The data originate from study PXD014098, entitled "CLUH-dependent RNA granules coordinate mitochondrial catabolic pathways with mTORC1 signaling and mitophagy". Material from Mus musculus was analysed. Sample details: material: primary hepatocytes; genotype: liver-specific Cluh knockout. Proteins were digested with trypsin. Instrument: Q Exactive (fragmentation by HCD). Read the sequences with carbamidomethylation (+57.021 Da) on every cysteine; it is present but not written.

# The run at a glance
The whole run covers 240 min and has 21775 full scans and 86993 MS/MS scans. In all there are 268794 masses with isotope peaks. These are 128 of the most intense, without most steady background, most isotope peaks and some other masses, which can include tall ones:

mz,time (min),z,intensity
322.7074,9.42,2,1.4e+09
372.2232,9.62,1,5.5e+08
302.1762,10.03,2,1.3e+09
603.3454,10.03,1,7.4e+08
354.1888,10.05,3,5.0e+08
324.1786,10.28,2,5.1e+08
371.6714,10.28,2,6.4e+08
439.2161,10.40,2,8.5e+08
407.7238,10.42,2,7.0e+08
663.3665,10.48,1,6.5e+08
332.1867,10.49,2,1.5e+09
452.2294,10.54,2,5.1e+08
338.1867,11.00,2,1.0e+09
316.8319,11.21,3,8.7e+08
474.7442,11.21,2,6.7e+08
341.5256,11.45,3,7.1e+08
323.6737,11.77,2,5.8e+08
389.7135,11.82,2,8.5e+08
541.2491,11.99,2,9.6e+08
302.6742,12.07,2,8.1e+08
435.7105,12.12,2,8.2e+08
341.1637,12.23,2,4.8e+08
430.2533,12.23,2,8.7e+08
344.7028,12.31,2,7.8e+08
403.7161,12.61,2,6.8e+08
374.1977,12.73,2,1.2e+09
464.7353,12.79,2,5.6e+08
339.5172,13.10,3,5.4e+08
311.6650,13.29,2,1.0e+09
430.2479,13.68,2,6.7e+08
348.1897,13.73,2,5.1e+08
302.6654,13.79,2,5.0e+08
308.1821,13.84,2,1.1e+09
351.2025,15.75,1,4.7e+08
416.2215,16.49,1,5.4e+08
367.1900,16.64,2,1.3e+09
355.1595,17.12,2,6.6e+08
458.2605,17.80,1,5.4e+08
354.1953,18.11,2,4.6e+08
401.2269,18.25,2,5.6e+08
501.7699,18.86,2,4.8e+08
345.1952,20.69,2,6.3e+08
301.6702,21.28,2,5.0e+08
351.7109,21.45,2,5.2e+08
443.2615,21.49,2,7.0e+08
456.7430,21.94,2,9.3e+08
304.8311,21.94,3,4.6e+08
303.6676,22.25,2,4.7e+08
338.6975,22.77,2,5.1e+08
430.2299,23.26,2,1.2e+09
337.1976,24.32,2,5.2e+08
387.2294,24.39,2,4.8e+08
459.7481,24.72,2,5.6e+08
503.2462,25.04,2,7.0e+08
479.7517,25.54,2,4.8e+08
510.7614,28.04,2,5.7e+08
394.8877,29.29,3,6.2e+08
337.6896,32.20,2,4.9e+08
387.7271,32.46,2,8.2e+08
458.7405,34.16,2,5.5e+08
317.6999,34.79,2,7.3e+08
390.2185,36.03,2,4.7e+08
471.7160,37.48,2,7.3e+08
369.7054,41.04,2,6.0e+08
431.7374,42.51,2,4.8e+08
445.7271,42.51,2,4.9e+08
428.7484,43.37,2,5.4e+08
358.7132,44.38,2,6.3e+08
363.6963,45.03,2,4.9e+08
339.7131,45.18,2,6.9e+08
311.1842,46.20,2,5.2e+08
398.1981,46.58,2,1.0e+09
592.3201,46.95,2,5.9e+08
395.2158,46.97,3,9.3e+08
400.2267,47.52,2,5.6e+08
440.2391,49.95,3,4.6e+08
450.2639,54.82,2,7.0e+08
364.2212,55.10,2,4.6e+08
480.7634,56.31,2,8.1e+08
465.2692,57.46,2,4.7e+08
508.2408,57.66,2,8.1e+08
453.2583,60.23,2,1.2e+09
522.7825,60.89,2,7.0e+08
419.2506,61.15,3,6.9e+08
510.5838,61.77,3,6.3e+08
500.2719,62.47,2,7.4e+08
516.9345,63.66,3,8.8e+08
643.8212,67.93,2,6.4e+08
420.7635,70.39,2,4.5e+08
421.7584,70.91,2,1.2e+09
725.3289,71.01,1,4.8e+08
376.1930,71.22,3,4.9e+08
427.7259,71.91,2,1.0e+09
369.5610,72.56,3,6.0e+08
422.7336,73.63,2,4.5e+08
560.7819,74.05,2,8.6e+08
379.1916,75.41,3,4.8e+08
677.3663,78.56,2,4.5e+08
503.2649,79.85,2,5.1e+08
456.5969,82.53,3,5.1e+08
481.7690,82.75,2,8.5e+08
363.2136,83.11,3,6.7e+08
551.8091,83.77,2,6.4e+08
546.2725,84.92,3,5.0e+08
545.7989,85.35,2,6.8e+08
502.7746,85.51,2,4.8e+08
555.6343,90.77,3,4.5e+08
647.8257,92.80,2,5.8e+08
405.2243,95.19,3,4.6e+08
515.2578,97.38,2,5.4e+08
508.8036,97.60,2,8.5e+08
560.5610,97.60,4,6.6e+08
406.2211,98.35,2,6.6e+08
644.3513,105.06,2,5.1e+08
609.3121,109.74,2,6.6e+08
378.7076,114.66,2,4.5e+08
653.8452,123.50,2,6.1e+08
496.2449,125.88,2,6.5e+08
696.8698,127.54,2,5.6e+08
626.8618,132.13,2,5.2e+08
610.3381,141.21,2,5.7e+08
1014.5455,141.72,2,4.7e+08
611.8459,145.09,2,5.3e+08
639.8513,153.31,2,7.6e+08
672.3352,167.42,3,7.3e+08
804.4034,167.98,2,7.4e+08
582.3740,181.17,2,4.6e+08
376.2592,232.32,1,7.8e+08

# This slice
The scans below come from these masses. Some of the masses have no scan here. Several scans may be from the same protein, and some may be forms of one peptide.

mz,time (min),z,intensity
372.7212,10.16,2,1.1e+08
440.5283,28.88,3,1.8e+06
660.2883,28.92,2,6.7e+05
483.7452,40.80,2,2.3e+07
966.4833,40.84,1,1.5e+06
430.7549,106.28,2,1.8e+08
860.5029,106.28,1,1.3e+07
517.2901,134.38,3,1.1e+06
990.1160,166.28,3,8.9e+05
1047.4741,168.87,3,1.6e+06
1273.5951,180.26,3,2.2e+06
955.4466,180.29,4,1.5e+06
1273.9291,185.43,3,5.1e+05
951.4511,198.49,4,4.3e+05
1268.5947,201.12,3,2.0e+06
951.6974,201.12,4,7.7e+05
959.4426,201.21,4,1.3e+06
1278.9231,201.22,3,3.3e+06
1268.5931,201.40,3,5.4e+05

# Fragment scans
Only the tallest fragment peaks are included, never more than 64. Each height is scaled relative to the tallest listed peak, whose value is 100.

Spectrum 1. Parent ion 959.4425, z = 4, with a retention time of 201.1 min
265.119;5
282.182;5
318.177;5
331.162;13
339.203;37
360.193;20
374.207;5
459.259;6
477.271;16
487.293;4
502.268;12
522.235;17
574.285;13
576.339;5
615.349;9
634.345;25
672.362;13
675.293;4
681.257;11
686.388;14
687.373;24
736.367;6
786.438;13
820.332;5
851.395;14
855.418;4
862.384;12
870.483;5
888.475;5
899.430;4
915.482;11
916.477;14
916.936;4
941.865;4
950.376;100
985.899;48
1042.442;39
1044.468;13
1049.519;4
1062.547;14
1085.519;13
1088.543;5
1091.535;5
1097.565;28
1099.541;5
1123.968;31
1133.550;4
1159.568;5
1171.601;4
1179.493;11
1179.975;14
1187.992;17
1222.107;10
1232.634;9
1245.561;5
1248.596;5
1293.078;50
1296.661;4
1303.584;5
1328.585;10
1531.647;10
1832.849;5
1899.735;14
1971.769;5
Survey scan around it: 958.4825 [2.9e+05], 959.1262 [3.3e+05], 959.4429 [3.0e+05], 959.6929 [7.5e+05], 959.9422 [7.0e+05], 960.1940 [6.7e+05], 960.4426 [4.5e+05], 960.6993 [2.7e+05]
Possible peptides:
1) YTIVVSATASDAAPLQYLAPYSGCSM(diox)GEYFRDNGK | 0.35
2) something unlisted | 0.65
Protein: ATP synthase F(1) complex subunit alpha, mitochondrial (Atp5f1a, Q03265), if the peptide is right
Ions assigned: y3 = 318.18, y6 = 736.37, y7 = 899.43, y9 = 1085.52, y14^2+ = 820.33, y16 = 1899.74, y16^2+ = 950.38, y17^2+ = 985.90, y18^2+ = 1042.44, y19^2+ = 1123.97, y20^2+ = 1187.99, y22^2+ = 1293.08, y22^3+ = 862.38, y23^2+ = 1328.59, b2 = 265.12, b4 = 477.27, b5 = 576.34, y16-17^2+ = 941.87, y20-17^2+ = 1179.49, b3-18 = 360.19, b4-18 = 459.26, b9-18 = 888.48, b13-18 = 1232.63, int. APL = 282.18, int. SATA = 331.16, int. PLQ = 339.20, int. PLQY = 502.27, int. PLQYL = 615.35, int. PLQYLA = 686.39

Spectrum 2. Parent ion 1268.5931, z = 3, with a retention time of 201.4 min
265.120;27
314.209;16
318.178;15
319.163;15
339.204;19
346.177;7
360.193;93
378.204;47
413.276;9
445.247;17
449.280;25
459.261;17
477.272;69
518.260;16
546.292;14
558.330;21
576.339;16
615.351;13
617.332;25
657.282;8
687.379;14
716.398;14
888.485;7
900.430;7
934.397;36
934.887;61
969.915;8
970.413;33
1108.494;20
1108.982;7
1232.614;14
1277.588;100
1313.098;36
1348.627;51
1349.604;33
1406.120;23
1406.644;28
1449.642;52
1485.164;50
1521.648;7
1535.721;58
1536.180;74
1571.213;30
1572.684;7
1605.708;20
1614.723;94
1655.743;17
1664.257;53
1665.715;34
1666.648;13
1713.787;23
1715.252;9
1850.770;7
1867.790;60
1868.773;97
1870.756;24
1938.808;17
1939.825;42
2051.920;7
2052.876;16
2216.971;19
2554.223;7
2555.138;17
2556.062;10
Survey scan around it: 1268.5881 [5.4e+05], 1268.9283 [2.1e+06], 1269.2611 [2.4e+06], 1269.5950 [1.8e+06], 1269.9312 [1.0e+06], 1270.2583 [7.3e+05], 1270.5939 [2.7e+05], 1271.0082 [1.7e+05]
Possible peptides:
1) YTIVVSATASDAAPLQYLAPYSGCSMGEYFRDN(deam)GK | 0.90
Protein: ATP synthase F(1) complex subunit alpha, mitochondrial (Atp5f1a, Q03265)
Ions assigned: y3 = 319.16, y7 = 900.43, y16 = 1868.77, y16^2+ = 934.89, y17 = 1939.83, y17^2+ = 970.41, y18 = 2052.88, y19^2+ = 1108.49, y22^2+ = 1277.59, y23^2+ = 1313.10, y24^2+ = 1348.63, y25^2+ = 1406.12, y26^2+ = 1449.64, y27^2+ = 1485.16, y29^2+ = 1571.21, y30^2+ = 1614.72, y31^2+ = 1664.26, y32^2+ = 1713.79, b2 = 265.12, b3 = 378.20, b4 = 477.27, b5 = 576.34, y16-18 = 1850.77, y30-18^2+ = 1605.71, y31-17^2+ = 1655.74, b3-18 = 360.19, b4-18 = 459.26, b5-18 = 558.33, b7-18 = 716.40, b9-18 = 888.49, b13-18 = 1232.61, a4 = 449.28, int. TIV = 314.21, int. PLQ = 339.20, int. TIVV = 413.28, int. YLAP = 445.25, int. PLQYL = 615.35

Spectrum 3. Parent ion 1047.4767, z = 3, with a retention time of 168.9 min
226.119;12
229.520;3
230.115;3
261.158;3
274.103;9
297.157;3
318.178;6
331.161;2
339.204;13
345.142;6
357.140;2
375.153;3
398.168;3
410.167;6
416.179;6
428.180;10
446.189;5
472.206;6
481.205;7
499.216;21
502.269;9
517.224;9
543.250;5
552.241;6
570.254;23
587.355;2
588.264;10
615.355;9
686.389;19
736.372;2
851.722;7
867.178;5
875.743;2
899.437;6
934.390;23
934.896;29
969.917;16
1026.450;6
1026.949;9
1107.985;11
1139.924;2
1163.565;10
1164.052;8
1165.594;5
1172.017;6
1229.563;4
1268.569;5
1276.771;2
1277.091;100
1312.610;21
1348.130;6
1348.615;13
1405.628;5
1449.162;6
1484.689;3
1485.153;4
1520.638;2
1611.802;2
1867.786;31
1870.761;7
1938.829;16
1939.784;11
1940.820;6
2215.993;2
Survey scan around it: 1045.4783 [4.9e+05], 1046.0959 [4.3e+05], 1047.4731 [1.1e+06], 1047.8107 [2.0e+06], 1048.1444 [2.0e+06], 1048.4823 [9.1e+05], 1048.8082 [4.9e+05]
Possible peptides:
1) ATASDAAPLQYLAPYSGCSMGEYFRDNGK | 0.99
Protein: ATP synthase F(1) complex subunit alpha, mitochondrial (Atp5f1a, Q03265)
Ions assigned: y3 = 318.18, y6 = 736.37, y7 = 899.44, y9^2+ = 543.25, y13 = 1520.64, y16 = 1867.79, y16^2+ = 934.39, y17 = 1938.83, y17^2+ = 969.92, y18^2+ = 1026.45, y19^2+ = 1107.99, y20^2+ = 1172.02, y22^2+ = 1277.09, y23^2+ = 1312.61, y24^2+ = 1348.13, y25^2+ = 1405.63, y26^2+ = 1449.16, y27^2+ = 1484.69, b4 = 331.16, b5 = 446.19, b6 = 517.22, b7 = 588.26, y4-17 = 416.18, y22-17^2+ = 1268.57, b3-18 = 226.12, b5-18 = 428.18, b6-18 = 499.22, b7-18 = 570.25, int. ASD = 274.10, int. PLQ = 339.20, int. ASDA = 345.14, int. TASD = 375.15, int. PLQY = 502.27, int. PLQYL = 615.36, int. PLQYLA = 686.39, y16^2+ isotope = 934.90, y18^2+ isotope = 1026.95

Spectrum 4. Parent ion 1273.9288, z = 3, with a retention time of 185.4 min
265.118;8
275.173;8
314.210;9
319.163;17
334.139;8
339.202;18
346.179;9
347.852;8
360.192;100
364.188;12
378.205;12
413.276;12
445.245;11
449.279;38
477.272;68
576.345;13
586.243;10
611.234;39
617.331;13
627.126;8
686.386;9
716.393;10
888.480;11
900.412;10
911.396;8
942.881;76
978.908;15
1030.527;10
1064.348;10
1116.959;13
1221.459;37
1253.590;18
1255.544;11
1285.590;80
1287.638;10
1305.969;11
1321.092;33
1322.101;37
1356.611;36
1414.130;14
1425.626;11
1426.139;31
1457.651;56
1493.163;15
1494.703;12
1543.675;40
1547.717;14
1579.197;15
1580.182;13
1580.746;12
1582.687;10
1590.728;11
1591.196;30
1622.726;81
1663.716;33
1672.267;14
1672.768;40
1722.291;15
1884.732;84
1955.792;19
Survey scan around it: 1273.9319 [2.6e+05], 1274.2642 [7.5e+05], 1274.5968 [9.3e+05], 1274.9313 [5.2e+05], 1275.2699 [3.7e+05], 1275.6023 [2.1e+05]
Against scan 2, the neutral mass is about 16.01 Da heavier. Recurring here: scan 2's b2, b3, b4, b5, y3 and y7. Shifted by that mass, divided by the ion's charge: scan 2's y16^2+ to 942.88, y17 to 1955.79, y22^2+ to 1285.59, y23^2+ to 1321.09, y24^2+ to 1356.61.
Possible peptides:
1) YTIVVSATASDAAPLQYLAPYSGCSM(ox)GEYFRDN(deam)GK | 0.80
2) something unlisted | 0.20
Protein: ATP synthase F(1) complex subunit alpha, mitochondrial (Atp5f1a, Q03265), if the peptide is right
Ions assigned: y3 = 319.16, y7 = 900.41, y16 = 1884.73, y16^2+ = 942.88, y17 = 1955.79, y22^2+ = 1285.59, y23^2+ = 1321.09, y24^2+ = 1356.61, y25^2+ = 1414.13, y26^2+ = 1457.65, y27^2+ = 1493.16, y28^2+ = 1543.68, y29^2+ = 1579.20, y30^2+ = 1622.73, y31^2+ = 1672.27, b2 = 265.12, b3 = 378.21, b4 = 477.27, b5 = 576.35, y30-64^2+ = 1590.73, y31-17^2+ = 1663.72, b3-18 = 360.19, b7-18 = 716.39, b9-18 = 888.48, a4 = 449.28, int. TIV = 314.21, int. PLQ = 339.20, int. TIVV = 413.28, int. YLAP = 445.25, int. PLQYLA = 686.39, y31^2+ isotope = 1672.77

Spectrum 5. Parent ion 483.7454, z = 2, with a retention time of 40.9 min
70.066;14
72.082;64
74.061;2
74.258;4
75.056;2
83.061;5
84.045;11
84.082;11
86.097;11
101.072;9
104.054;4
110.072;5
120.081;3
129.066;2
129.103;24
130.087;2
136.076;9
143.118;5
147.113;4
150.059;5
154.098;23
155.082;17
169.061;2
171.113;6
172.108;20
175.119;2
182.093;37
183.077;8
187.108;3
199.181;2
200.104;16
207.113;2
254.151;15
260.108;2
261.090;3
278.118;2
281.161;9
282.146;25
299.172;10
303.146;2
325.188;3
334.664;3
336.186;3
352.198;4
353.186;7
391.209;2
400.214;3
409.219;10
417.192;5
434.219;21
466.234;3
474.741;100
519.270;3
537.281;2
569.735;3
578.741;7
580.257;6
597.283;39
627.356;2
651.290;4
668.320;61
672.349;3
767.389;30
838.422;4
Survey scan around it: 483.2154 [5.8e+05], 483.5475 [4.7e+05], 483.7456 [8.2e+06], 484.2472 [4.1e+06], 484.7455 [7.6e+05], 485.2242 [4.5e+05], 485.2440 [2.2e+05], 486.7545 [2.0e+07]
Possible peptides:
1) QAVAYRQM | 0.99
Protein: ATP synthase F(1) complex subunit alpha, mitochondrial (Atp5f1a, Q03265)
Ions assigned: y1 = 150.06, y2 = 278.12, y3 = 434.22, y4 = 597.28, y5 = 668.32, y5^2+ = 334.66, y6 = 767.39, y7 = 838.42, b2 = 200.10, b3 = 299.17, b7^2+ = 409.22, y2-18 = 260.11, y2-17 = 261.09, y3-17 = 417.19, y4-17 = 580.26, y5-17 = 651.29, b2-18 = 182.09, b2-17 = 183.08, b3-18 = 281.16, b3-17 = 282.15, b4-18 = 352.20, b4-17 = 353.19, b6-17 = 672.35, b6-18^2+ = 336.19, b7-18^2+ = 400.21, a1 = 101.07, a2 = 172.11, precursor-18^2+ = 474.74, int. AV-28 = 143.12, int. AV = 171.11, int. AYR = 391.21, int. AYRQ = 519.27, Imm-V = 72.08, Imm-Q-17 = 84.05, Imm-M = 104.05, Imm-Y = 136.08

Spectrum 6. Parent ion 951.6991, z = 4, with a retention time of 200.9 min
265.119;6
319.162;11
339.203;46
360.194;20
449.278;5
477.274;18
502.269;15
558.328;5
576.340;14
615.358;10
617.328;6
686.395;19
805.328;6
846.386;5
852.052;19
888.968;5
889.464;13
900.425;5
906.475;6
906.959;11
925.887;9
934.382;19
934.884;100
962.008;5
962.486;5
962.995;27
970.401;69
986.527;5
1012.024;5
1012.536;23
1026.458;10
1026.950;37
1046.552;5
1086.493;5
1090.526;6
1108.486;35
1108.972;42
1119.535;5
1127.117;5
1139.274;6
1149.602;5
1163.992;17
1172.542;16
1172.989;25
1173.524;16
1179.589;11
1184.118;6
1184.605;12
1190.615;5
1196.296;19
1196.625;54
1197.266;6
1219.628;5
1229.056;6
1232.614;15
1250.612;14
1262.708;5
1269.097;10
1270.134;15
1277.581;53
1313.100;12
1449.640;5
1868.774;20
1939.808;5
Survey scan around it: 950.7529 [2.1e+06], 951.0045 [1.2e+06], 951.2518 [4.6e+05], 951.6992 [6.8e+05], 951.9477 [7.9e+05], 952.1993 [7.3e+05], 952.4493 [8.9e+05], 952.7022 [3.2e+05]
The same neutral mass as scan 2, at another charge. The peaks in common include scan 2's y16, y16^2+, y17, y17^2+, y19^2+, y22^2+, y23^2+ and y26^2+.
Possible peptides:
1) YTIVVSATASDAAPLQYLAPYSGCSMGEYFRDN(deam)GK | 0.85
2) something unlisted | 0.15
Protein: ATP synthase F(1) complex subunit alpha, mitochondrial (Atp5f1a, Q03265)
Ions assigned: y3 = 319.16, y7 = 900.43, y9 = 1086.49, y16 = 1868.77, y16^2+ = 934.88, y17 = 1939.81, y17^2+ = 970.40, y18^2+ = 1026.95, y19^2+ = 1108.49, y21^2+ = 1229.06, y22^2+ = 1277.58, y22^3+ = 852.05, y23^2+ = 1313.10, y26^2+ = 1449.64, b2 = 265.12, b4 = 477.27, b5 = 576.34, b12 = 1179.59, b13 = 1250.61, y16-18^2+ = 925.89, y20-17^2+ = 1163.99, b3-18 = 360.19, b5-18 = 558.33, b13-18 = 1232.61, a4 = 449.28, int. PLQ = 339.20, int. PLQY = 502.27, int. PLQYLA = 686.40

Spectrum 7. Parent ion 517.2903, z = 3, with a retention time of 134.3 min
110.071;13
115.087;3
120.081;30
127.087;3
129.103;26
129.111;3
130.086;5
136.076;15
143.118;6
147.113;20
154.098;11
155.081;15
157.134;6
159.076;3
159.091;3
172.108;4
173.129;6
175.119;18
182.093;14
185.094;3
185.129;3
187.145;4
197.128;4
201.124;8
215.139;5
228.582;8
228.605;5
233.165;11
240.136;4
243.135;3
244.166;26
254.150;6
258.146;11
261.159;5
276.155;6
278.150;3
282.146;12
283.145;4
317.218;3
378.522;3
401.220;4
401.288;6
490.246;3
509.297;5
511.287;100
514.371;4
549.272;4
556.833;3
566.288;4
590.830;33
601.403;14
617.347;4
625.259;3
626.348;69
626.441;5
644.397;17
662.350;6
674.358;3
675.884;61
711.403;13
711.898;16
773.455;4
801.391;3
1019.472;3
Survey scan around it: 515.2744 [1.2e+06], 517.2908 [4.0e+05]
Possible peptides:
1) QAVAYRQ(deam)MSLLLR | 0.98
Protein: ATP synthase F(1) complex subunit alpha, mitochondrial (Atp5f1a, Q03265)
Ions assigned: y1 = 175.12, y3 = 401.29, y4 = 514.37, y5 = 601.40, y8^2+ = 509.30, y9^2+ = 590.83, y10^2+ = 626.35, y11^2+ = 675.88, y12^2+ = 711.40, y10-18^2+ = 617.35, b2-18 = 182.09, b3-17 = 282.15, b7-17 = 801.39, b9-17 = 1019.47, b10-18^2+ = 566.29, a2 = 172.11, precursor-18^3+ = 511.29, int. SL-28 = 173.13, int. SL = 201.12, Imm-Y = 136.08, y12^2+ isotope = 711.90

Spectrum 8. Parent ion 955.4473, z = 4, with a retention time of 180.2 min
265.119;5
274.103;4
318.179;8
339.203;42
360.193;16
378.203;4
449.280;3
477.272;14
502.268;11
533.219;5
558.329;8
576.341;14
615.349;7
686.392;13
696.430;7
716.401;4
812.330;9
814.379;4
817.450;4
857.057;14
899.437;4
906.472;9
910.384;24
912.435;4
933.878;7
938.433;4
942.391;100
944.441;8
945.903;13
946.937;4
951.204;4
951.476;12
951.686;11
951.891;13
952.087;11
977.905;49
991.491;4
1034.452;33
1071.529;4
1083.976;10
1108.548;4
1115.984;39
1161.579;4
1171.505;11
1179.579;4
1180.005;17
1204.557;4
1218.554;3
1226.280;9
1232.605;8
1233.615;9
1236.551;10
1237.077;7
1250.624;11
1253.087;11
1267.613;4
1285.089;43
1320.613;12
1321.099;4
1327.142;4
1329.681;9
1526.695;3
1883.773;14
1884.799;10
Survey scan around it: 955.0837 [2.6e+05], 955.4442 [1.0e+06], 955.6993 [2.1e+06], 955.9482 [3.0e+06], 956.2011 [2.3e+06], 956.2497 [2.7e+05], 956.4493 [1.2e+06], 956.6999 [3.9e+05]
Relative to scan 6, this peptide measures about 14.99 Da heavier. Shared peaks include that scan's b2, b4, b5, b12 and b13. Shifted by that mass, divided by the ion's charge: scan 6's y16 to 1883.77, y16^2+ to 942.39, y17^2+ to 977.91, y18^2+ to 1034.45, y19^2+ to 1115.98.
Possible peptides:
1) YTIVVSATASDAAPLQYLAPYSGCSM(ox)GEYFRDNGK | 0.90
Protein: ATP synthase F(1) complex subunit alpha, mitochondrial (Atp5f1a, Q03265)
Ions assigned: y3 = 318.18, y7 = 899.44, y14^2+ = 812.33, y16 = 1883.77, y16^2+ = 942.39, y17^2+ = 977.91, y18^2+ = 1034.45, y19^2+ = 1115.98, y20^2+ = 1180.01, y21^2+ = 1236.55, y22^2+ = 1285.09, y22^3+ = 857.06, y23^2+ = 1320.61, b2 = 265.12, b3 = 378.20, b4 = 477.27, b5 = 576.34, b11 = 1108.55, b12 = 1179.58, b13 = 1250.62, y16-17^2+ = 933.88, y20-17^2+ = 1171.51, y21-64^2+ = 1204.56, y22-64^2+ = 1253.09, b3-18 = 360.19, b5-18 = 558.33, b7-18 = 716.40, b8-18 = 817.45, b12-18 = 1161.58, b13-18 = 1232.61, b14-18 = 1329.68, a4 = 449.28, precursor-17^4+ = 951.20, int. ASD = 274.10, int. PLQ = 339.20, int. PLQY = 502.27, int. PLQYL = 615.35, int. PLQYLA = 686.39, b13-18 isotope = 1233.62

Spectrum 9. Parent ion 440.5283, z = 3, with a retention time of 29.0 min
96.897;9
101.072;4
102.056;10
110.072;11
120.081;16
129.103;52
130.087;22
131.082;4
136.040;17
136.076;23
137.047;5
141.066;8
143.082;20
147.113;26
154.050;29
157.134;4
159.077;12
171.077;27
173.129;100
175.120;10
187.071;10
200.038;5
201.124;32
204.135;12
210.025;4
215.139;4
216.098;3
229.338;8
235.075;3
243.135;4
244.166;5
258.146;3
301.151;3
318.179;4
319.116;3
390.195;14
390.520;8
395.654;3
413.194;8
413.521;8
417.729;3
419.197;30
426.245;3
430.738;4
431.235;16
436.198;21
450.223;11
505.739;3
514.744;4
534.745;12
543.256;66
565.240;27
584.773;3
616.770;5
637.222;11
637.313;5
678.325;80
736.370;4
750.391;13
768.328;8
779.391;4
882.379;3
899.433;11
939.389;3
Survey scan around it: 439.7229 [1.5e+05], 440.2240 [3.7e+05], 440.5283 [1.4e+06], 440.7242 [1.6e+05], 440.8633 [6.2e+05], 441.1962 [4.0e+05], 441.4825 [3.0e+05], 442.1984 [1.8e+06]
Against scan 3, the neutral mass is about 1820.85 Da lighter. The peaks in common include scan 3's y3, y6, y7 and y9^2+.
Possible peptides:
1) SM(ox)GEYFRDNGK | 0.99
Protein: ATP synthase F(1) complex subunit alpha, mitochondrial (Atp5f1a, Q03265)
Ions assigned: y1 = 147.11, y2 = 204.14, y3 = 318.18, y6 = 736.37, y7 = 899.43, y7^2+ = 450.22, y8^2+ = 514.74, y9^2+ = 543.26, y10^2+ = 616.77, b2 = 235.08, y1-18 = 129.10, y1-17 = 130.09, y3-17 = 301.15, y8-18^2+ = 505.74, y9-17^2+ = 534.75, y10-64^2+ = 584.77, b2-64 = 171.08, precursor-64^3+ = 419.20, Imm-E = 102.06, Imm-F = 120.08, Imm-Y = 136.08

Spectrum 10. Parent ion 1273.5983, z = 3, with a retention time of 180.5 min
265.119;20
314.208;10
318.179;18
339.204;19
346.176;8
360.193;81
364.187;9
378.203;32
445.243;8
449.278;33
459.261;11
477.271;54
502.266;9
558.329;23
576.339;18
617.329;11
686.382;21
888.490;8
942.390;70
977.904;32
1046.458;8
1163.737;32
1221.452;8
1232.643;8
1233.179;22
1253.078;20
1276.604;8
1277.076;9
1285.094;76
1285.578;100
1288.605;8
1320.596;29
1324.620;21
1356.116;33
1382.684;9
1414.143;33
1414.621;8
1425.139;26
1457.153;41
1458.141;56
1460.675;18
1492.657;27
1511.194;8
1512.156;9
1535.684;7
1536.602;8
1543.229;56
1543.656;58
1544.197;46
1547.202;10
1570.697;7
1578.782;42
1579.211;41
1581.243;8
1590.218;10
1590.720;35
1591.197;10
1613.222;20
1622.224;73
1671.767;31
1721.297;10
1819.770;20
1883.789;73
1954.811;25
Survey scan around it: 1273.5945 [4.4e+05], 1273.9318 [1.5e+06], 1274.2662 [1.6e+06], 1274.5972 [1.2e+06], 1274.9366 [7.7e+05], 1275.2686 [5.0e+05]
Same neutral mass as scan 8, in a different charge state and at about the same time. Shared peaks include that scan's b4, b5, y3, y16, y16^2+, y17^2+, y22^2+ and y23^2+.
Possible peptides:
1) YTIVVSATASDAAPLQYLAPYSGCSM(ox)GEYFRDNGK | 0.90
Protein: ATP synthase F(1) complex subunit alpha, mitochondrial (Atp5f1a, Q03265)
Ions assigned: y3 = 318.18, y16 = 1883.79, y16^2+ = 942.39, y17 = 1954.81, y17^2+ = 977.90, y22^2+ = 1285.09, y23^2+ = 1320.60, y24^2+ = 1356.12, y26^2+ = 1457.15, y27^2+ = 1492.66, y30^2+ = 1622.22, y31^2+ = 1671.77, y32^2+ = 1721.30, b2 = 265.12, b3 = 378.20, b4 = 477.27, b5 = 576.34, y16-64 = 1819.77, y22-64^2+ = 1253.08, y23-64^2+ = 1288.61, y26-64^2+ = 1425.14, y27-64^2+ = 1460.68, y30-64^2+ = 1590.22, y30-18^2+ = 1613.22, b3-18 = 360.19, b4-18 = 459.26, b5-18 = 558.33, b9-18 = 888.49, a4 = 449.28, int. TIV = 314.21, int. PLQ = 339.20, int. YLAP = 445.24, int. PLQY = 502.27, y30-64^2+ isotope = 1590.72

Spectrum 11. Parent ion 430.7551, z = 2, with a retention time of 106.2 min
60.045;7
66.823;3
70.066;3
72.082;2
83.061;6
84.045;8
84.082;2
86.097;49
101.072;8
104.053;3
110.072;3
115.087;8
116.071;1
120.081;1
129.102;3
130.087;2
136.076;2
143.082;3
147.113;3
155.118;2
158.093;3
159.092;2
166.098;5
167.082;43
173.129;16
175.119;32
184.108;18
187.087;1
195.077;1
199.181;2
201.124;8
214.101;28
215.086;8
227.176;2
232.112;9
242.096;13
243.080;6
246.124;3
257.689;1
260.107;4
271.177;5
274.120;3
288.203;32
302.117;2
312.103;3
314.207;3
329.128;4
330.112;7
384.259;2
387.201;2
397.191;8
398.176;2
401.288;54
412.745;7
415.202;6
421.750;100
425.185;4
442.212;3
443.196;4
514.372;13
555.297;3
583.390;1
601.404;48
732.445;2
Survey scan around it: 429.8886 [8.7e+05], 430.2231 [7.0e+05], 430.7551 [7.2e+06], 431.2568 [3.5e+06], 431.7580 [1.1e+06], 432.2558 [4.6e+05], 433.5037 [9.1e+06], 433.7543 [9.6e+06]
Relative to scan 7, the neutral mass is about 689.35 Da lighter. Shared peaks include that scan's y1, y3, y4 and y5.
Possible peptides:
1) QMSLLLR | 0.99
Protein: ATP synthase F(1) complex subunit alpha, mitochondrial (Atp5f1a, Q03265)
Ions assigned: y1 = 175.12, y2 = 288.20, y3 = 401.29, y4 = 514.37, y4^2+ = 257.69, y5 = 601.40, y6 = 732.45, b2 = 260.11, y1-17 = 158.09, y2-17 = 271.18, y3-17 = 384.26, y5-18 = 583.39, b2-18 = 242.10, b2-17 = 243.08, b3-18 = 329.13, b3-17 = 330.11, b4-18 = 442.21, b4-17 = 443.20, b5-18 = 555.30, a1 = 101.07, a2 = 232.11, precursor-18^2+ = 421.75, int. SL-28 = 173.13, int. LL-28 = 199.18, int. SL = 201.12, int. LL = 227.18, int. SLL = 314.21, Imm-S = 60.05, Imm-Q-17 = 84.05, Imm-L/I = 86.10, Imm-M = 104.05

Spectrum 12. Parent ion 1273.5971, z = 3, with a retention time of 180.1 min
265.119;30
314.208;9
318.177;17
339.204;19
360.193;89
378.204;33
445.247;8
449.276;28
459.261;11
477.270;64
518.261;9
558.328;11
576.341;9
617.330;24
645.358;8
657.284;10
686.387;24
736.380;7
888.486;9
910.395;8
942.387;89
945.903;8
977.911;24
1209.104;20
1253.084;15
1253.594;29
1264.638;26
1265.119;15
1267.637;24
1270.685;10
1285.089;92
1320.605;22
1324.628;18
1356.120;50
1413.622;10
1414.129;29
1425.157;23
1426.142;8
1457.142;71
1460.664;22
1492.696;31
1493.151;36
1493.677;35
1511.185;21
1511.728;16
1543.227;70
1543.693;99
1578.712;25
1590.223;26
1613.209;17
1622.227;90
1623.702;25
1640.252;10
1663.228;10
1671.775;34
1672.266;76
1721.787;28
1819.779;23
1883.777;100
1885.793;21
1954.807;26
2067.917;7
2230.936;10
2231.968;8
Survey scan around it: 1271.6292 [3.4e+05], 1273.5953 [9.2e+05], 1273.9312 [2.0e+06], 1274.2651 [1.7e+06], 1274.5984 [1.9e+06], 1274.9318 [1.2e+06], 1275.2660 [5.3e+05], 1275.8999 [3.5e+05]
The same precursor as scan 10 and at about the same time. The peaks in common include scan 10's y17, y17^2+, y22^2+, y23^2+, y24^2+, y26^2+, y30^2+ and y31^2+.
Possible peptides:
1) YTIVVSATASDAAPLQYLAPYSGCSM(ox)GEYFRDNGK | 0.90
Protein: ATP synthase F(1) complex subunit alpha, mitochondrial (Atp5f1a, Q03265)
Ions assigned: y3 = 318.18, y6 = 736.38, y16 = 1883.78, y16^2+ = 942.39, y17 = 1954.81, y17^2+ = 977.91, y18 = 2067.92, y19 = 2230.94, y22^2+ = 1285.09, y23^2+ = 1320.61, y24^2+ = 1356.12, y25^2+ = 1413.62, y26^2+ = 1457.14, y29^2+ = 1578.71, y30^2+ = 1622.23, y31^2+ = 1671.78, b2 = 265.12, b3 = 378.20, b4 = 477.27, b5 = 576.34, y16-64 = 1819.78, y16-64^2+ = 910.40, y22-64^2+ = 1253.08, y26-64^2+ = 1425.16, y30-64^2+ = 1590.22, y30-18^2+ = 1613.21, y31-17^2+ = 1663.23, b3-18 = 360.19, b4-18 = 459.26, b5-18 = 558.33, b6-18 = 645.36, b9-18 = 888.49, a4 = 449.28, int. TIV = 314.21, int. PLQ = 339.20, int. YLAP = 445.25, int. PLQYLA = 686.39, y22-64^2+ isotope = 1253.59, y25^2+ isotope = 1414.13, y31^2+ isotope = 1672.27

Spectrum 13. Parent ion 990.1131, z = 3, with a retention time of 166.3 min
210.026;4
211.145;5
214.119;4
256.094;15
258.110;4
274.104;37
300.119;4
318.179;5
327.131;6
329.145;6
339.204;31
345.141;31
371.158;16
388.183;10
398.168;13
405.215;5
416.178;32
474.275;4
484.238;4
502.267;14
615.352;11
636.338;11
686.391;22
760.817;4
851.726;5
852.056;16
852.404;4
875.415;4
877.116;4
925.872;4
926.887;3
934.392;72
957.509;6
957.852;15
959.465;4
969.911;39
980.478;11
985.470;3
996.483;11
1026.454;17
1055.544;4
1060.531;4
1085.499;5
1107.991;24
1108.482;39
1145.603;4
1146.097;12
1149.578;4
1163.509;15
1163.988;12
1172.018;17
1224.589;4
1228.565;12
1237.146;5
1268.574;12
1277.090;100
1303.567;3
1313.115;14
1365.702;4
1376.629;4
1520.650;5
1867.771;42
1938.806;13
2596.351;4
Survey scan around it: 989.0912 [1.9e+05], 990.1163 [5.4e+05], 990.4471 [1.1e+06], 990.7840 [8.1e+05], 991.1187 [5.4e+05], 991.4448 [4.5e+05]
Against scan 3, the neutral mass is about 172.09 Da lighter. Shared peaks include that scan's y16, y16^2+, y17, y17^2+, y18^2+, y19^2+, y20^2+ and y22^2+. Moved by the same mass: that scan's b5 to 274.10 (b3 here), b6 to 345.14 (b4 here), b7 to 416.18 (b5 here).
Possible peptides:
1) ASDAAPLQYLAPYSGCSMGEYFRDNGK | 0.99
Protein: ATP synthase F(1) complex subunit alpha, mitochondrial (Atp5f1a, Q03265)
Ions assigned: y3 = 318.18, y9 = 1085.50, y11 = 1303.57, y13 = 1520.65, y13^2+ = 760.82, y16 = 1867.77, y16^2+ = 934.39, y17 = 1938.81, y17^2+ = 969.91, y18^2+ = 1026.45, y19^2+ = 1107.99, y20^2+ = 1172.02, y21^2+ = 1228.57, y22^2+ = 1277.09, b3 = 274.10, b4 = 345.14, b5 = 416.18, b23^2+ = 1268.57, y16-17^2+ = 925.87, y20-17^2+ = 1163.51, b3-18 = 256.09, b4-18 = 327.13, b5-18 = 398.17, a5 = 388.18, int. PL = 211.15, int. DAA = 258.11, int. PLQ = 339.20, int. LQY = 405.22, int. PLQY = 502.27, int. PLQYL = 615.35, int. PLQYLA = 686.39

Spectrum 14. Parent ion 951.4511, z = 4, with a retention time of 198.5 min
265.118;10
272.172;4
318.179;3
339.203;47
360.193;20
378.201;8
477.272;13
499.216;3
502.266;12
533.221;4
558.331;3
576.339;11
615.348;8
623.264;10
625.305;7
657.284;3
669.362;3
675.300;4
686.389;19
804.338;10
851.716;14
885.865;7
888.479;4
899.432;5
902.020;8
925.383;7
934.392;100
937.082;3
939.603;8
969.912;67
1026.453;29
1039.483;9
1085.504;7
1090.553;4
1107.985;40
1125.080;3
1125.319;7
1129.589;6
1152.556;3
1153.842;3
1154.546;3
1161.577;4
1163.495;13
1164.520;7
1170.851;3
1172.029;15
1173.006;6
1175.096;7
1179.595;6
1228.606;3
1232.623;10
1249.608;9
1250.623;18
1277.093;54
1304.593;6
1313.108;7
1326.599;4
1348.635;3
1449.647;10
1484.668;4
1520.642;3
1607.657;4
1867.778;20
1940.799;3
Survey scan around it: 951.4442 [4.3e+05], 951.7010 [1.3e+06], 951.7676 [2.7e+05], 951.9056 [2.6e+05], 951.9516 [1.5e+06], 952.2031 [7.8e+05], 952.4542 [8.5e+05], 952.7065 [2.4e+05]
Relative to scan 2, the neutral mass is about 0.98 Da lighter. Recurring here: scan 2's b2, b3, b4 and b5. Moved by the same mass, divided by the ion's charge: scan 2's y3 to 318.18, y7 to 899.43, y16 to 1867.78, y16^2+ to 934.39, y17^2+ to 969.91.
Possible peptides:
1) YTIVVSATASDAAPLQYLAPYSGCSMGEYFRDNGK | 0.99
Protein: ATP synthase F(1) complex subunit alpha, mitochondrial (Atp5f1a, Q03265)
Ions assigned: y3 = 318.18, y7 = 899.43, y9 = 1085.50, y13 = 1520.64, y14 = 1607.66, y14^2+ = 804.34, y15^2+ = 885.87, y16 = 1867.78, y16^2+ = 934.39, y16^3+ = 623.26, y17^2+ = 969.91, y18^2+ = 1026.45, y19^2+ = 1107.99, y20^2+ = 1172.03, y22^2+ = 1277.09, y22^3+ = 851.72, y27^2+ = 1484.67, b2 = 265.12, b3 = 378.20, b4 = 477.27, b5 = 576.34, b12 = 1179.60, b13 = 1250.62, y16-18^2+ = 925.38, y20-17^2+ = 1163.50, b3-18 = 360.19, b5-18 = 558.33, b9-18 = 888.48, b11-18 = 1090.55, b12-18 = 1161.58, b13-18 = 1232.62, int. PLQ = 339.20, int. PLQY = 502.27, int. PLQYL = 615.35, int. PLQYLA = 686.39

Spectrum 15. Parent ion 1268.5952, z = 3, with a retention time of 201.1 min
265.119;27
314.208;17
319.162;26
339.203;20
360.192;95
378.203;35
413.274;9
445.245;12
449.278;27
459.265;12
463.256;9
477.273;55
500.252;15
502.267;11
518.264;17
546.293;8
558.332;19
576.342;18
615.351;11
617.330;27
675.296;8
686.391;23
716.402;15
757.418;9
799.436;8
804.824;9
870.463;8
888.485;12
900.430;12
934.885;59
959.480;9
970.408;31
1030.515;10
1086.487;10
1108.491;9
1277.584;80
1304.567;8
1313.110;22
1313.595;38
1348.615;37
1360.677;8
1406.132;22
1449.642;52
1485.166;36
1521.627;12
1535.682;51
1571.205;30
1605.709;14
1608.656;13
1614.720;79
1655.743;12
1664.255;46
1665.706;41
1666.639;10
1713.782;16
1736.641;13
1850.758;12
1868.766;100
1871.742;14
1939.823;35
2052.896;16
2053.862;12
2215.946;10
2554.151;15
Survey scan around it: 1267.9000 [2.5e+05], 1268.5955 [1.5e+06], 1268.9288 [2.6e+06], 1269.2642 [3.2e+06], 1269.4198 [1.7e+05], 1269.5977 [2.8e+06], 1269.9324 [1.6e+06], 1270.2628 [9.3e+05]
Same neutral mass as scan 6, in a different charge state and at about the same time. Shared peaks include that scan's y16, y16^2+, y17, y17^2+, y19^2+, y22^2+, y23^2+ and y26^2+.
Possible peptides:
1) YTIVVSATASDAAPLQYLAPYSGCSMGEYFRDN(deam)GK | 0.90
Protein: ATP synthase F(1) complex subunit alpha, mitochondrial (Atp5f1a, Q03265)
Ions assigned: y3 = 319.16, y7 = 900.43, y9 = 1086.49, y11 = 1304.57, y13 = 1521.63, y14 = 1608.66, y14^2+ = 804.82, y16 = 1868.77, y16^2+ = 934.89, y17 = 1939.82, y17^2+ = 970.41, y18 = 2052.90, y19 = 2215.95, y19^2+ = 1108.49, y22 = 2554.15, y22^2+ = 1277.58, y23^2+ = 1313.11, y24^2+ = 1348.62, y25^2+ = 1406.13, y26^2+ = 1449.64, y27^2+ = 1485.17, y28^2+ = 1535.68, y29^2+ = 1571.21, y30^2+ = 1614.72, y31^2+ = 1664.26, y32^2+ = 1713.78, b2 = 265.12, b3 = 378.20, b4 = 477.27, b5 = 576.34, y16-18 = 1850.76, y30-18^2+ = 1605.71, y31-17^2+ = 1655.74, b3-18 = 360.19, b4-18 = 459.27, b5-18 = 558.33, b7-18 = 716.40, b9-18 = 888.49, a4 = 449.28, int. TIV = 314.21, int. PLQ = 339.20, int. YLAP = 445.25, int. PLQY = 502.27, int. PLQYL = 615.35, int. PLQYLA = 686.39

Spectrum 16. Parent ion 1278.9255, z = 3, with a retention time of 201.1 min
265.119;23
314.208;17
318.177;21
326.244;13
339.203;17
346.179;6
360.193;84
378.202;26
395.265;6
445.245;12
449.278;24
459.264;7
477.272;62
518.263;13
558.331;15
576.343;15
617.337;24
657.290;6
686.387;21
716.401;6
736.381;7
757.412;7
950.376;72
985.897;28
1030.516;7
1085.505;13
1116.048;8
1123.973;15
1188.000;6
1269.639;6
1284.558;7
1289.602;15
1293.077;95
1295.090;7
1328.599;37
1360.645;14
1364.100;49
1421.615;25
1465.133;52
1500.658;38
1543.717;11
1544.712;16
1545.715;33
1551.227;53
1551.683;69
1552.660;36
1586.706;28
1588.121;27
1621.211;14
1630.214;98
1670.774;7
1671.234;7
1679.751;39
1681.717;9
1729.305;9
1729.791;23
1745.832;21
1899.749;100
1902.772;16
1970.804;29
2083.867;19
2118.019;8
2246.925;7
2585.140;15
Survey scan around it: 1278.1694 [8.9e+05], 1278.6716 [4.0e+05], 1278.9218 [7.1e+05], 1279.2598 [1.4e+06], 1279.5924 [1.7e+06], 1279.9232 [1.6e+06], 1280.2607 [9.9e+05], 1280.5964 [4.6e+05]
Relative to scan 14, this peptide measures about 31.98 Da heavier. Shared peaks include that scan's b2, b3, b4, b5, y3 and y9. Shifted by that mass, divided by the ion's charge: that scan's y16 to 1899.75, y16^2+ to 950.38, y17^2+ to 985.90, y19^2+ to 1123.97, y20^2+ to 1188.00.
Possible peptides:
1) YTIVVSATASDAAPLQYLAPYSGCSM(diox)GEYFRDNGK | 0.85
2) something unlisted | 0.15
Protein: ATP synthase F(1) complex subunit alpha, mitochondrial (Atp5f1a, Q03265)
Ions assigned: y3 = 318.18, y6 = 736.38, y9 = 1085.51, y16 = 1899.75, y16^2+ = 950.38, y17 = 1970.80, y17^2+ = 985.90, y18 = 2083.87, y19 = 2246.93, y19^2+ = 1123.97, y20^2+ = 1188.00, y22 = 2585.14, y22^2+ = 1293.08, y23^2+ = 1328.60, y24^2+ = 1364.10, y25^2+ = 1421.62, y26^2+ = 1465.13, y27^2+ = 1500.66, y29^2+ = 1586.71, y30^2+ = 1630.21, y31^2+ = 1679.75, y32^2+ = 1729.31, b2 = 265.12, b3 = 378.20, b4 = 477.27, b5 = 576.34, y22-17^2+ = 1284.56, y30-18^2+ = 1621.21, y31-18^2+ = 1670.77, y31-17^2+ = 1671.23, b3-18 = 360.19, b4-18 = 459.26, b5-18 = 558.33, b7-18 = 716.40, a4 = 449.28, int. TIV = 314.21, int. PLQ = 339.20, int. YLAP = 445.25, int. PLQYLA = 686.39

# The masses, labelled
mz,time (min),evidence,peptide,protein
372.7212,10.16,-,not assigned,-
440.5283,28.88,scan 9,SM(ox)GEYFRDNGK,Atp5f1a
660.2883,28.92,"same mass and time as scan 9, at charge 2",SM(ox)GEYFRDNGK,Atp5f1a
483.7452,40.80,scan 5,QAVAYRQM,Atp5f1a
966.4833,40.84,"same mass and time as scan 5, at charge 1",QAVAYRQM,Atp5f1a
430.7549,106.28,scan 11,QMSLLLR,Atp5f1a
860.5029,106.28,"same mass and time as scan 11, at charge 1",QMSLLLR,Atp5f1a
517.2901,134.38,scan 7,QAVAYRQ(deam)MSLLLR,Atp5f1a
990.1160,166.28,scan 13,ASDAAPLQYLAPYSGCSMGEYFRDNGK,Atp5f1a
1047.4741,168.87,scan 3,ATASDAAPLQYLAPYSGCSMGEYFRDNGK,Atp5f1a
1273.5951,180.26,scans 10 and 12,YTIVVSATASDAAPLQYLAPYSGCSM(ox)GEYFRDNGK,Atp5f1a
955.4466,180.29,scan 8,YTIVVSATASDAAPLQYLAPYSGCSM(ox)GEYFRDNGK,Atp5f1a
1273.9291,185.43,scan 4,YTIVVSATASDAAPLQYLAPYSGCSM(ox)GEYFRDN(deam)GK (uncertain),"Atp5f1a, if the peptide is right"
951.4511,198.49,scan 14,YTIVVSATASDAAPLQYLAPYSGCSMGEYFRDNGK,Atp5f1a
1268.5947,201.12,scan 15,YTIVVSATASDAAPLQYLAPYSGCSMGEYFRDN(deam)GK,Atp5f1a
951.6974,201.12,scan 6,YTIVVSATASDAAPLQYLAPYSGCSMGEYFRDN(deam)GK,Atp5f1a
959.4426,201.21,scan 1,YTIVVSATASDAAPLQYLAPYSGCSM(diox)GEYFRDNGK (only a guess),"Atp5f1a, if the peptide is right"
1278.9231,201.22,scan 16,YTIVVSATASDAAPLQYLAPYSGCSM(diox)GEYFRDNGK,Atp5f1a
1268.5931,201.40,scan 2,YTIVVSATASDAAPLQYLAPYSGCSMGEYFRDN(deam)GK,Atp5f1a

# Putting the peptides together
- Scans 2, 3, 5, 6, 7, 8, 9, 10, 11, 12, 13, 14, 15 and 16: 7 peptides of ATP synthase F(1) complex subunit alpha, mitochondrial (Atp5f1a, Q03265). These scans cover residues 271-305 and 317-329 of its 553 residues. Scans 1 and 4 may belong here too.